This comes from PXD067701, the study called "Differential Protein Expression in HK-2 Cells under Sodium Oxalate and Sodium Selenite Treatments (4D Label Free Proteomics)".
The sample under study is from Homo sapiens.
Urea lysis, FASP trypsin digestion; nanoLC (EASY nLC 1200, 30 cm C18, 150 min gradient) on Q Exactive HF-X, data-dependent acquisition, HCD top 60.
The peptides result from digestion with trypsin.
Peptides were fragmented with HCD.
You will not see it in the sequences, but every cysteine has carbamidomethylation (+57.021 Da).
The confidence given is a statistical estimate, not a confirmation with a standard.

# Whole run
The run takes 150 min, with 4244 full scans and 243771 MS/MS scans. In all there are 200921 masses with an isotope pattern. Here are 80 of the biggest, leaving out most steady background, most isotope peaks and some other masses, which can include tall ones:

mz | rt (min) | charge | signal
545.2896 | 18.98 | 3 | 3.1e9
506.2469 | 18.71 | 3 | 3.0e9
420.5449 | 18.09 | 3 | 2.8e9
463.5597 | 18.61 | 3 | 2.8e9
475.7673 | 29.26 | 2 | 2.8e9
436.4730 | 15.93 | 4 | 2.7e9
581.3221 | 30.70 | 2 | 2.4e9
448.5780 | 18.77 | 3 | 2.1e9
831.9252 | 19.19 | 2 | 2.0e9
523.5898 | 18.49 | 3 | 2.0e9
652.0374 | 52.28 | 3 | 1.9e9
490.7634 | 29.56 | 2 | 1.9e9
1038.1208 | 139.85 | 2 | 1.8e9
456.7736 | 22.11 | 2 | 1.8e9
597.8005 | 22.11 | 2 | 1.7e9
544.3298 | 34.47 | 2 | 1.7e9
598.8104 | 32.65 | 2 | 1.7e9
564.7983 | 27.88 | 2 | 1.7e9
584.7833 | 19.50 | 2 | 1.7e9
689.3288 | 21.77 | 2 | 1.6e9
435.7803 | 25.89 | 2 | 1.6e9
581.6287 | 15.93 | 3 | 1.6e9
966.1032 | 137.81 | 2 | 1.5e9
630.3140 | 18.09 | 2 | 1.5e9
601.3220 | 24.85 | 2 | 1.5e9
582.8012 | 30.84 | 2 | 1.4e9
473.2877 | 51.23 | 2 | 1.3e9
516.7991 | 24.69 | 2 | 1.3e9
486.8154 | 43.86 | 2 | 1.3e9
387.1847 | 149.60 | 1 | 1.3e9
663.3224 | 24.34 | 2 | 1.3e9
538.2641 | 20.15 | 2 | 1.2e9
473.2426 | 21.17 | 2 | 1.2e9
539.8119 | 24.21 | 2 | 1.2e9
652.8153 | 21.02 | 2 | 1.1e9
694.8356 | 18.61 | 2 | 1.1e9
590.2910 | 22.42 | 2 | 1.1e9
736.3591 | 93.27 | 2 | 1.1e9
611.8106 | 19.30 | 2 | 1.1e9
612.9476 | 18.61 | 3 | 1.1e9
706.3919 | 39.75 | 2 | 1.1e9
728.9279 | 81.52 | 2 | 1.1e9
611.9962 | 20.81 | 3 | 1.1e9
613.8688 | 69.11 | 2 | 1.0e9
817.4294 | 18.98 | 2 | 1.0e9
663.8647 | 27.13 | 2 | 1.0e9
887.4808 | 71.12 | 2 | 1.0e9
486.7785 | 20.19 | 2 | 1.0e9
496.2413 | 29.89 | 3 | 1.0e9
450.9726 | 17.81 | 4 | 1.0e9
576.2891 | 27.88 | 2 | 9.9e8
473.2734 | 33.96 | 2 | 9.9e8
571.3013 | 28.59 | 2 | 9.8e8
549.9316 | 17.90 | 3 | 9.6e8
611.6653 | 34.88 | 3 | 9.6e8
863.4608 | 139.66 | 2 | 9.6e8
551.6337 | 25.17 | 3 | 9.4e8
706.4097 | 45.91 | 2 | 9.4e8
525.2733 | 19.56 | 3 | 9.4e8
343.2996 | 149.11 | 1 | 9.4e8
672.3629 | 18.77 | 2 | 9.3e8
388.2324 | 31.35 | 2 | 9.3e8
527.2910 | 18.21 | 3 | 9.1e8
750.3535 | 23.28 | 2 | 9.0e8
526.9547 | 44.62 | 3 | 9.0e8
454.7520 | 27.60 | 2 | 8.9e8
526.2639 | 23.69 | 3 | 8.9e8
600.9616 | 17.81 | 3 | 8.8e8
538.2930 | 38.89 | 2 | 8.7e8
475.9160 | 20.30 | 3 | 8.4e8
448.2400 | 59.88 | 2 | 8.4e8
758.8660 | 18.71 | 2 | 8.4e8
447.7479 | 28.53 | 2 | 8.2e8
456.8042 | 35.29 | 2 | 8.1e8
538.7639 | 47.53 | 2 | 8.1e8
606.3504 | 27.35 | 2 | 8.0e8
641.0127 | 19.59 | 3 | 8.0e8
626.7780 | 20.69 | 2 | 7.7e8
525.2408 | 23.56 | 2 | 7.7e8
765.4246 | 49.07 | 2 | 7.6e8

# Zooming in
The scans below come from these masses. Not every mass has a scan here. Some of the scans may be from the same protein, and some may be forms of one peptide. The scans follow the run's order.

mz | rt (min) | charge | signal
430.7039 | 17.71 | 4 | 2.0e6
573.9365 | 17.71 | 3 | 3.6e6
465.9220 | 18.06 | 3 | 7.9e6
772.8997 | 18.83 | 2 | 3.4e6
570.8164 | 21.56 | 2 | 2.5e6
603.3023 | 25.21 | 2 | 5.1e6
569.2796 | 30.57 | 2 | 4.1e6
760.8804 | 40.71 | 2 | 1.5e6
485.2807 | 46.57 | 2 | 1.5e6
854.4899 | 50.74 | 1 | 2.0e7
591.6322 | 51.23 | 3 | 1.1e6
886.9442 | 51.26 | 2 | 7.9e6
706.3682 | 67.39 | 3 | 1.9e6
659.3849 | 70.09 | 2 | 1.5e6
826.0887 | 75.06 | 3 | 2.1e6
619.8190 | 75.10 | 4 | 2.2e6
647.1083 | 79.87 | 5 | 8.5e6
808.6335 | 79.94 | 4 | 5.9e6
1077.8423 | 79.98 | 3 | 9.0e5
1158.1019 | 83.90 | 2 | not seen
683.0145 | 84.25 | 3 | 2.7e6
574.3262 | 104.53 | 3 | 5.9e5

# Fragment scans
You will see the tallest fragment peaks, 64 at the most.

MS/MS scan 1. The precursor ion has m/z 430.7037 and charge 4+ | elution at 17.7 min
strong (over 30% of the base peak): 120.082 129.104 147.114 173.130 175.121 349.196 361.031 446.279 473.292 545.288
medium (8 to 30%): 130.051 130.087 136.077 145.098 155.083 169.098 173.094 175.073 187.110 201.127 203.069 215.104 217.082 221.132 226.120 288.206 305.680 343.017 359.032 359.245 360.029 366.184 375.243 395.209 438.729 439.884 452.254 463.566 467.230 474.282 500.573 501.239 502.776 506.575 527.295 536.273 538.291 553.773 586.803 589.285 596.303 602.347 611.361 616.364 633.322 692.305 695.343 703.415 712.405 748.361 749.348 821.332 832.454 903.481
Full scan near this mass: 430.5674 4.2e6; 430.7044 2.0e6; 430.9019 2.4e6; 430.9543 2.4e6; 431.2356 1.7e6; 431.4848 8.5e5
Interpretation: DSEADRFSDSHNALR
Assignment confidence: 0.99
Alternative assignments: nothing close
Fragment matches: F immonium (120.082); a2 (175.073); y1 (175.121); b2 (203.069); y2 (288.206); y5²⁺ (305.680); y6²⁺ (349.196); y3 (359.245); y11³⁺ (439.884); y12³⁺ (463.566); y4 (473.292); y13³⁺ (506.575)

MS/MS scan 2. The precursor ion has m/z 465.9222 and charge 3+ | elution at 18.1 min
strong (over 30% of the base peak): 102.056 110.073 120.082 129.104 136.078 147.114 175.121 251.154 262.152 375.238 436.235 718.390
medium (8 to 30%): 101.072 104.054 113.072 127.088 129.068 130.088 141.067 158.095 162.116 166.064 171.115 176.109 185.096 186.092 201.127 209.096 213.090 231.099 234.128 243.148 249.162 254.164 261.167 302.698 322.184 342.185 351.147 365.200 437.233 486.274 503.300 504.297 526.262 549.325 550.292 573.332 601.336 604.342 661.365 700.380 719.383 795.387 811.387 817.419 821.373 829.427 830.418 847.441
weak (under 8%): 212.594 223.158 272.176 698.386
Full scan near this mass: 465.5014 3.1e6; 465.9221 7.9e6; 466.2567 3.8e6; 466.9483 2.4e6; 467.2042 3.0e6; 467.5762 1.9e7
Interpretation: LHNAIEGGTQLSR
Assignment confidence: 0.99
Alternative assignments: nothing close
Fragment matches: Q immonium (101.072); E immonium (102.056); H immonium (110.073); y1-NH3 (158.095); y1 (175.121); a2 (223.158); y4-H2O²⁺ (243.148); b2 (251.154); y2 (262.152); y6-H2O²⁺ (322.184); b3 (365.200); y3 (375.238); b4 (436.235); y4-NH3 (486.274); y4 (503.300); b5 (549.325); y5 (604.342); y6 (661.365); y7-H2O (700.380); y7 (718.390); y8-H2O (829.427); y8-NH3 (830.418); y8 (847.441)

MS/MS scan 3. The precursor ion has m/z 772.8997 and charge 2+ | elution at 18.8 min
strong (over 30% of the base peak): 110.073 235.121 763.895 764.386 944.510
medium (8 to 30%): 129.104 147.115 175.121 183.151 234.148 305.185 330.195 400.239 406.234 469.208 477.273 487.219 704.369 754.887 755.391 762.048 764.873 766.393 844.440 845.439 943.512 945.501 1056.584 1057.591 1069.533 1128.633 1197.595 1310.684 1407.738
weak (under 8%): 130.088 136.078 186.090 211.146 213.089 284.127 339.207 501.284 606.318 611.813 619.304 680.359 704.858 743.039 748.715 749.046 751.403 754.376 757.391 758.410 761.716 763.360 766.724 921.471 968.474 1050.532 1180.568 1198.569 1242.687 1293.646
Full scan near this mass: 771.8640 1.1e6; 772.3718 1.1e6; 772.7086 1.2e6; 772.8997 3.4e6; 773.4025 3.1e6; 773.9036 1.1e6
Interpretation: HPIQTSFQEATASK
Assignment confidence: 0.99
Alternative assignments: nothing close
Fragment matches: H immonium (110.073); y1-H2O (129.104); y1-NH3 (130.088); y1 (147.115); int PI-CO (183.151); int PI (211.146); y2 (234.148); b2 (235.121); y3 (305.185); b3-H2O (330.195); int PIQ (339.207); y4 (406.234); y5 (477.273); y6 (606.318); b11-H2O²⁺ (611.813); y13²⁺ (704.369); parent-H2O²⁺ (763.895); parent-NH3²⁺ (764.386); b8-H2O (921.471); y9 (968.474); b9-H2O (1050.532); y10 (1069.533); y11-NH3 (1180.568); y11 (1197.595); b12-H2O (1293.646); y12 (1310.684); y13 (1407.738)

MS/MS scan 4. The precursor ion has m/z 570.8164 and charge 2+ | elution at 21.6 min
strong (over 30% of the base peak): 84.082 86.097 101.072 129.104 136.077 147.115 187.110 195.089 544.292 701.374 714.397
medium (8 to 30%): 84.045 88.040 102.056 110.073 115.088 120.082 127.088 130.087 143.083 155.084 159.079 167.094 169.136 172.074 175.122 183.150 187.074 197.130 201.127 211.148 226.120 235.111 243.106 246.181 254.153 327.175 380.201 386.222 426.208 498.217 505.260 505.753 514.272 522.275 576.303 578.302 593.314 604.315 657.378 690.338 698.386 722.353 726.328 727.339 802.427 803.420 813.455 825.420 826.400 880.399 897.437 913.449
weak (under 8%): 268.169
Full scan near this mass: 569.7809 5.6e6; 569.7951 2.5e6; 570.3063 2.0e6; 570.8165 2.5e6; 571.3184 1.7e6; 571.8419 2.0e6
Interpretation: LPQTPPSCLK
Assignment confidence: 0.99
Alternative assignments: nothing close
Fragment matches: Q-NH3 immonium (84.045); K-NH3 immonium (84.082); L/I immonium (86.097); Q immonium (101.072); y1-H2O (129.104); y1-NH3 (130.087); y1 (147.115); a2 (183.150); b2 (211.148); y9-H2O²⁺ (505.260); y9-NH3²⁺ (505.753); y9²⁺ (514.272); y5 (604.315); y6 (701.374); y7 (802.427); y8-NH3 (913.449)

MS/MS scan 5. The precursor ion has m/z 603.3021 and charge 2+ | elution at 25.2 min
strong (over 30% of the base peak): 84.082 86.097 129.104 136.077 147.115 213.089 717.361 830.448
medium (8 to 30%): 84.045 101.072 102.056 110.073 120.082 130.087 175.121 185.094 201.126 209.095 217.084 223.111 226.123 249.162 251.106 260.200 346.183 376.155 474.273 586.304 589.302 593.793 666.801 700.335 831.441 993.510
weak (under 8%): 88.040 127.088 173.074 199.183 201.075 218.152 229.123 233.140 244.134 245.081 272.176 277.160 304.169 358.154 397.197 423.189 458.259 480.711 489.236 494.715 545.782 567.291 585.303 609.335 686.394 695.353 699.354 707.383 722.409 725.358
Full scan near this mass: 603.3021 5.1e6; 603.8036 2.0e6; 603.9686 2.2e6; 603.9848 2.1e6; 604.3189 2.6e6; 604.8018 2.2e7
Interpretation: DPYLQDGIER
Assignment confidence: 0.99
Alternative assignments: nothing close
Fragment matches: E-H2O immonium (84.045); L/I immonium (86.097); a1 (88.040); Q immonium (101.072); E immonium (102.056); Y immonium (136.077); y1 (175.121); a2 (185.094); b2 (213.089); int YL-CO (249.162); int YL (277.160); y2 (304.169); b3 (376.155); y4 (474.273); b4 (489.236); y9²⁺ (545.782); y5 (589.302); y6-H2O (699.354); y6-NH3 (700.335); y6 (717.361); y7 (830.448); y8 (993.510)

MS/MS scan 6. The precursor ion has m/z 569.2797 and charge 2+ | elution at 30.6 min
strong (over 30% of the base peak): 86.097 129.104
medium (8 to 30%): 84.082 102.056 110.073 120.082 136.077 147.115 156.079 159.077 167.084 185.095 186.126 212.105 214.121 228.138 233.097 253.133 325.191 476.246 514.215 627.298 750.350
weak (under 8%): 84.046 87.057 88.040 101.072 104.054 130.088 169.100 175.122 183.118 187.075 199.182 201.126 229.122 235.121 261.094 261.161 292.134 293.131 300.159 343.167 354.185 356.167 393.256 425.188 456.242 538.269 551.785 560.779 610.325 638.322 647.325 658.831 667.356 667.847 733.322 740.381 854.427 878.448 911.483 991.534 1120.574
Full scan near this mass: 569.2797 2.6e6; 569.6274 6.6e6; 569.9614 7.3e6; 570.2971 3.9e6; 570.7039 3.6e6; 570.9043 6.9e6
Interpretation: DAPNLICTPH
Assignment confidence: 0.99
Alternative assignments: nothing close
Fragment matches: L/I immonium (86.097); N immonium (87.057); a1 (88.040); H immonium (110.073); y1 (156.079); a2 (159.077); b2 (187.075); y2-H2O (235.121); y2 (253.133); int PNL (325.191); y3 (354.185); y8²⁺ (476.246); y4 (514.215); y5 (627.298); y6 (740.381); y7 (854.427)

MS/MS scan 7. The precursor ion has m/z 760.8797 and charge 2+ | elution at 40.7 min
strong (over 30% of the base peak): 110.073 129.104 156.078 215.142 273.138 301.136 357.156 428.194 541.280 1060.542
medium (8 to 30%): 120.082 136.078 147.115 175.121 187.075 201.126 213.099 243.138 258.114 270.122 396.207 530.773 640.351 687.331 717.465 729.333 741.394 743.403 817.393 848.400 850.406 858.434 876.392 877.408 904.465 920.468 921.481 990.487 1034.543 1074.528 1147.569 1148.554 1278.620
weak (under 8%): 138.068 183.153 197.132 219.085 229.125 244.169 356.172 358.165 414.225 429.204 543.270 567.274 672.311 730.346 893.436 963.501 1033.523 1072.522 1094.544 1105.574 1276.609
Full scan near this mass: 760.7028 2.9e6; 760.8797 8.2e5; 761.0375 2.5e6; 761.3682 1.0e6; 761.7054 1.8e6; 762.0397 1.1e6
Interpretation: EIMSPLYQDEAPK
Assignment confidence: 0.99
Alternative assignments: nothing close
Fragment matches: y1-H2O (129.104); Y immonium (136.078); y1 (147.115); a2 (215.142); b2 (243.138); y2 (244.169); b3-H2O (356.172); y9²⁺ (530.773); y6 (687.331); y7 (850.406); y8 (963.501); y9 (1060.542); y10 (1147.569); y11 (1278.620)

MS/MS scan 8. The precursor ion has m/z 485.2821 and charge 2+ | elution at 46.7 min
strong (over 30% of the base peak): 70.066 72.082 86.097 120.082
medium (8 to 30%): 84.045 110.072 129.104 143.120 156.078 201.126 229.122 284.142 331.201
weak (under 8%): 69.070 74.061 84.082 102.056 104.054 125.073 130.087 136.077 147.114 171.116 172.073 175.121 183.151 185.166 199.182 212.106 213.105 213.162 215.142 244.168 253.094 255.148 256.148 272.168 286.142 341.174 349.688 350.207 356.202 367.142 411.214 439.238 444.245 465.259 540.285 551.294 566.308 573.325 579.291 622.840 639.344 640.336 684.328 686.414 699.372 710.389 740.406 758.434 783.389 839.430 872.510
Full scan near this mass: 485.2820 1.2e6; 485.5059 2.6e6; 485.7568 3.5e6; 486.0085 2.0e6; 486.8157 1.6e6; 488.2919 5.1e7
Interpretation: PWILEPSK
Assignment confidence: 0.30
Alternative assignments: nothing close
Fragment matches: P immonium (70.066); E-H2O immonium (84.045); K-NH3 immonium (84.082); L/I immonium (86.097); E immonium (102.056); y1-H2O (129.104); y1-NH3 (130.087); y1 (147.114); a2 (256.148); b2 (284.142); y3 (331.201); y5 (573.325); y6 (686.414)

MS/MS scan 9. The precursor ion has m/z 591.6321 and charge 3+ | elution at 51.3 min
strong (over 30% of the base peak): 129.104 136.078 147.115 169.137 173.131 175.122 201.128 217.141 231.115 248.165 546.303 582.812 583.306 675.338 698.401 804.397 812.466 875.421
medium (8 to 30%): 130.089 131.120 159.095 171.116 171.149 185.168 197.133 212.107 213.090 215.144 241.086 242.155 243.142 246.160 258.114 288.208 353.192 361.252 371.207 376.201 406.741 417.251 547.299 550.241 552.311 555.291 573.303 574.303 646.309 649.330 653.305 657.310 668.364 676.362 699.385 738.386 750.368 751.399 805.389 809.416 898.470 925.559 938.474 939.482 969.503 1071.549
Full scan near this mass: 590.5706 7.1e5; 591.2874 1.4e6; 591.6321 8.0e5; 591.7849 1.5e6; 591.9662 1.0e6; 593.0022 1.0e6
Interpretation: TPAVEGLTEAEEEELR
Assignment confidence: 0.90
Alternative assignments: nothing close
Fragment matches: a2 (171.116); y1 (175.122); a3 (242.155); y2 (288.208); y3 (417.251); b6 (555.291); b7 (668.364); y5 (675.338); y7 (875.421); b9 (898.470); b10 (969.503)

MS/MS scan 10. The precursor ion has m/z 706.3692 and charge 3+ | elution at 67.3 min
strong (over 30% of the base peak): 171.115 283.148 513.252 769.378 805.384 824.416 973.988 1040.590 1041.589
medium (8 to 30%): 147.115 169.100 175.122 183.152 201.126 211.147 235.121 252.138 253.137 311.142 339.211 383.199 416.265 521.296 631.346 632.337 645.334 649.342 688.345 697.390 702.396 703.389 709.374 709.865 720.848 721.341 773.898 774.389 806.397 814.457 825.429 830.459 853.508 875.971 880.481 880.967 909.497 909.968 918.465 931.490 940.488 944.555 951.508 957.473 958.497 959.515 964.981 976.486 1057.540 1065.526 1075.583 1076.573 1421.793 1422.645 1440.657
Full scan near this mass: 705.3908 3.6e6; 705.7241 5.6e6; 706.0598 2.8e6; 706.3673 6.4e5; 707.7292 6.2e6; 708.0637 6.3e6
Interpretation: AVEGLTEAEEEELRAELTK
Assignment confidence: 0.85
Alternative assignments: nothing close
Fragment matches: y1 (147.115); b2 (171.115); y12²⁺ (709.374); y13²⁺ (773.898); b15-H2O²⁺ (805.384); y14²⁺ (824.416); y15²⁺ (880.967); y17-H2O²⁺ (964.981); y17²⁺ (973.988)

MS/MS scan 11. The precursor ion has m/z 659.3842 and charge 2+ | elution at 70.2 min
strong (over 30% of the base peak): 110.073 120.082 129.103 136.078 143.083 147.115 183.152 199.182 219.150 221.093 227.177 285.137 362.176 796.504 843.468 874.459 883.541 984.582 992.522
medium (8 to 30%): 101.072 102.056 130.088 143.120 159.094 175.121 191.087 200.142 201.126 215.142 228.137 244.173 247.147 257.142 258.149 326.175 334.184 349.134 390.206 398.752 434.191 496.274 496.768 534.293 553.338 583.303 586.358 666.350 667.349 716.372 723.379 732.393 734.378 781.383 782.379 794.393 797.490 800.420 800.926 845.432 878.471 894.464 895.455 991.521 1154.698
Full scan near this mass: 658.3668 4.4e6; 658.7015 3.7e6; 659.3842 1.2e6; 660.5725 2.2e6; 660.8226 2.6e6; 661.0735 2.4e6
Interpretation: YGITSPISLAAPK
Assignment confidence: 0.99
Alternative assignments: nothing close
Fragment matches: y1-H2O (129.103); y1-NH3 (130.088); Y immonium (136.078); y1 (147.115); b2 (221.093); b3 (334.184); y8²⁺ (398.752); int PISLAA (553.338); y6 (586.358); b7 (732.393); y8 (796.504); y9 (883.541); y10 (984.582); y12 (1154.698)

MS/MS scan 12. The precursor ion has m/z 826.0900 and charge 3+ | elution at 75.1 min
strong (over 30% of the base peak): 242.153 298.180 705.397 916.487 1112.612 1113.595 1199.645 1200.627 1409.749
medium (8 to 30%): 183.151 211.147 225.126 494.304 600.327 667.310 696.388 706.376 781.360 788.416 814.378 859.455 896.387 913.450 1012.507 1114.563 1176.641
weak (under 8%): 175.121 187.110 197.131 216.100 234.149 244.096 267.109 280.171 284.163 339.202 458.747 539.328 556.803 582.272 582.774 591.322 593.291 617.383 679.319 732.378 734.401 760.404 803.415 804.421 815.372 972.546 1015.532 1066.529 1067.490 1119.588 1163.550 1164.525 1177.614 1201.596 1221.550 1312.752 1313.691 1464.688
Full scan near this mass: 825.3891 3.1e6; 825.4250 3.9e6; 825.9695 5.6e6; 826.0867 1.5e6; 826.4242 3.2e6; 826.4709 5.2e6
Interpretation: HESAEIFVVCQGFLAPDKVDSK
Assignment confidence: 0.90
Alternative assignments: nothing close
Fragment matches: y2 (234.149); b2 (267.109); b6 (667.310); b12²⁺ (679.319); y7 (788.416); b7 (814.378); y8 (859.455); b8 (913.450); y9 (972.546); b9 (1012.507); y10 (1119.588); y11 (1176.641); y13 (1464.688)

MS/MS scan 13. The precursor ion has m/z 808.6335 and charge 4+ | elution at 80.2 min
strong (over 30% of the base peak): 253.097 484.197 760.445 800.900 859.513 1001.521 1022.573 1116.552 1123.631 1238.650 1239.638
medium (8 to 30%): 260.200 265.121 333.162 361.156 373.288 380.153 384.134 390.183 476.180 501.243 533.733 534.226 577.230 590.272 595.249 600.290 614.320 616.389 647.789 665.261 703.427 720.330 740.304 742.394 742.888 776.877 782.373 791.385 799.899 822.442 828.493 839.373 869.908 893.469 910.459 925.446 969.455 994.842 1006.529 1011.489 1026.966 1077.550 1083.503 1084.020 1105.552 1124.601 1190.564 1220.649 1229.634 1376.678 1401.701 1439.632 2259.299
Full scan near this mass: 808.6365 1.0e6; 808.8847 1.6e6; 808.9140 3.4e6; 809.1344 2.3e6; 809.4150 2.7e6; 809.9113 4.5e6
Interpretation: DHMVTMHDVLDAQWLYDNHKDESYLR
Assignment confidence: 0.90
Alternative assignments: nothing close
Fragment matches: b2 (253.097); b3 (384.134); b8²⁺ (484.197); b9²⁺ (533.733); b10²⁺ (590.272); b11²⁺ (647.789); y11²⁺ (720.330); y12²⁺ (776.877); y6 (782.373); y13²⁺ (869.908); y7 (910.459); y14-NH3²⁺ (925.446); y15²⁺ (969.455); y16²⁺ (1026.966); y17²⁺ (1083.503); y19²⁺ (1190.564); y11 (1439.632)

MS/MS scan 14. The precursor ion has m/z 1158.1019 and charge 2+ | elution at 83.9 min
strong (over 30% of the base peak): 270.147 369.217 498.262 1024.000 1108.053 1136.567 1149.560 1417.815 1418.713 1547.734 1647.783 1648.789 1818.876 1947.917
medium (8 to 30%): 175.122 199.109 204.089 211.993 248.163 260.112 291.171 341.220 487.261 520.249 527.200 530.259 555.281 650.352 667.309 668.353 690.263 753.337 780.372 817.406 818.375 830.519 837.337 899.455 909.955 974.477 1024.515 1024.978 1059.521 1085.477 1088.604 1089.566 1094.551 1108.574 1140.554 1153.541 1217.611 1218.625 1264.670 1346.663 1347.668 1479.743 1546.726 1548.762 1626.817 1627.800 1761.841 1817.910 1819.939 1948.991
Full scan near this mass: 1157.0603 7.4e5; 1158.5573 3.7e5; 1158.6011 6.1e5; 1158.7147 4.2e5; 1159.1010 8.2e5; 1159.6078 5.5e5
Against scan 9, this peptide measures about 542.31 Da heavier. The peaks in common include scan 9's b6 and b7. Shifted by that mass: that scan's y2 to 830.519 (y7 here).
Interpretation: TPAVEGLTEAEEEELRAELTK
Assignment confidence: 0.99
Alternative assignments: nothing close
Fragment matches: b2 (199.109); y2 (248.163); b3 (270.147); a4 (341.220); b4 (369.217); b5 (498.262); b6 (555.281); b7-H2O (650.352); b7 (668.353); y7 (830.519); y9 (1088.604); parent-NH3²⁺ (1149.560); y11 (1346.663); y11 13C (1347.668); y16 (1817.910)

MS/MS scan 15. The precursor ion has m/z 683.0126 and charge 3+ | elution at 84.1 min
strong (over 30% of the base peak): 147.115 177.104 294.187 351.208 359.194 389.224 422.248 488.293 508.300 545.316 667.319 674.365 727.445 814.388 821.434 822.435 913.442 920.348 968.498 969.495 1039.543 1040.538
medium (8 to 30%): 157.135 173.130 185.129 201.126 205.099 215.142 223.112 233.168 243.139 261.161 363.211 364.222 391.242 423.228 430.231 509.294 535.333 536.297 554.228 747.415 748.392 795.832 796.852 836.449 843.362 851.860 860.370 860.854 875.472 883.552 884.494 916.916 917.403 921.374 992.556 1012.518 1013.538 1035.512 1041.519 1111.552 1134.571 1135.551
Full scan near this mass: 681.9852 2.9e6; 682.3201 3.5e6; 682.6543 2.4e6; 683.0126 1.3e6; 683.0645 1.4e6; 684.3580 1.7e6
Relative to scan 12, the neutral mass is about 429.23 Da lighter. Recurring here: that scan's b6, b7, b8 and b9. Moved by the same mass: scan 12's y8 to 430.231 (y4 here), y11 to 747.415 (y7 here).
Interpretation: HESAEIFVVCQGFLAPDK
Assignment confidence: 0.99
Alternative assignments: nothing close
Fragment matches: y1 (147.115); y3 (359.194); y4 (430.231); b5 (554.228); b6 (667.319); y7 (747.415); b7 (814.388); y8 (875.472); b8 (913.442); b9 (1012.518); y9 (1035.512); y10 (1134.571)
Probable co-eluting peptide: LATGSDDNCAAFFEGPPFK (3+, m/z 681.99): b2 (185.129); y2 (294.187); y4 (488.293); y5 (545.316); y7 (821.434); y8 (968.498)

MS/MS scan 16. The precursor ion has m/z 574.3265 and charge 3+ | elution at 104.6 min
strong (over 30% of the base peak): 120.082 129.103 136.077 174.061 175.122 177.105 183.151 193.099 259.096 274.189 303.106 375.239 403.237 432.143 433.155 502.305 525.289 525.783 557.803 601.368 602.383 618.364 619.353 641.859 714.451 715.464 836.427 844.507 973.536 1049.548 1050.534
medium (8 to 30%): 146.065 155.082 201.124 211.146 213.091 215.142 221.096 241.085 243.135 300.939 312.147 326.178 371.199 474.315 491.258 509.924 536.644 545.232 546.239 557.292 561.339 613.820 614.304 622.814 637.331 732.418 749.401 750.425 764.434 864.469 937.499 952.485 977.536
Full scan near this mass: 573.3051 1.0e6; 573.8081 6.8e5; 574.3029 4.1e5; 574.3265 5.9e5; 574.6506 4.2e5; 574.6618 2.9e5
Interpretation: LPDIPAHLNIFSEVR
Assignment confidence: 0.99
Alternative assignments: nothing close
Fragment matches: F immonium (120.082); y1 (175.122); a2 (183.151); b2 (211.146); y2 (274.189); b3 (326.178); y3 (403.237); y9²⁺ (557.803); y5 (637.331); y11²⁺ (641.859); y6-H2O (732.418); y6 (750.425); y7 (864.469); y8 (977.536)

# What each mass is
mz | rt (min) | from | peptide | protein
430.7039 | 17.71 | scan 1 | DSEADRFSDSHNALR | NUP210
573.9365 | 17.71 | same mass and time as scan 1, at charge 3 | DSEADRFSDSHNALR | NUP210
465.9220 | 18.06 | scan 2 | LHNAIEGGTQLSR | DKC1
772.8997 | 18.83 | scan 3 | HPIQTSFQEATASK | NUP210
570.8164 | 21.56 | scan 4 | LPQTPPSCLK | FTSJ3
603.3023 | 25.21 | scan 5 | DPYLQDGIER | CTBP2
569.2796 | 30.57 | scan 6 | DAPNLICTPH | CTBP2 (or a close relative)
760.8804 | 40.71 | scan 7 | EIMSPLYQDEAPK | FTSJ3
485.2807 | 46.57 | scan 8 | PWILEPSK (only a guess) | NUP210, if the peptide is right
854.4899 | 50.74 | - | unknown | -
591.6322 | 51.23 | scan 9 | TPAVEGLTEAEEEELR | TPD52L2
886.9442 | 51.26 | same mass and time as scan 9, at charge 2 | TPAVEGLTEAEEEELR | TPD52L2
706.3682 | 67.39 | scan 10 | AVEGLTEAEEEELRAELTK | TPD52L2
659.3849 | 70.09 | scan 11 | YGITSPISLAAPK | PAPOLA
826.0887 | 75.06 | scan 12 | HESAEIFVVCQGFLAPDKVDSK | FTSJ3
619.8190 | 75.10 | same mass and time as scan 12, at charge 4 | HESAEIFVVCQGFLAPDKVDSK | FTSJ3
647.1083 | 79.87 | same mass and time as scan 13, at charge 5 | DHMVTMHDVLDAQWLYDNHKDESYLR | DKC1
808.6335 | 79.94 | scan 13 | DHMVTMHDVLDAQWLYDNHKDESYLR | DKC1
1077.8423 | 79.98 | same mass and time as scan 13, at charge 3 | DHMVTMHDVLDAQWLYDNHKDESYLR | DKC1
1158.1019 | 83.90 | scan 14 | TPAVEGLTEAEEEELRAELTK | TPD52L2
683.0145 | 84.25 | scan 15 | HESAEIFVVCQGFLAPDK | FTSJ3
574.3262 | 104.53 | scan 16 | LPDIPAHLNIFSEVR | MED14

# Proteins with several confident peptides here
- Scans 1 and 3: 2 peptides of Nuclear pore membrane glycoprotein 210 (NUP210, Q8TEM1). These scans cover residues 164-178 and 1563-1576 of its 1887 residues. Scan 8 may belong here too.
- Scans 2 and 13: 2 peptides of H/ACA ribonucleoprotein complex subunit DKC1 (DKC1, O60832). These scans cover residues 159-171 and 258-283 of its 514 residues.
- Scans 4, 7, 12 and 15: 4 peptides of pre-rRNA 2'-O-ribose RNA methyltransferase FTSJ3 (FTSJ3, Q8IY81). These scans cover residues 188-209, 570-579 and 581-593 of its 847 residues.
- Scans 5 and 6: 2 peptides of C-terminal-binding protein 2 (CTBP2, P56545). These scans cover residues 210-219 and 312-321 of its 445 residues. 1 of the peptides could also come from a close relative.
- Scans 9, 10 and 14: 3 peptides of Tumor protein D54 (TPD52L2, O43399). These scans cover residues 35-55 of its 206 residues.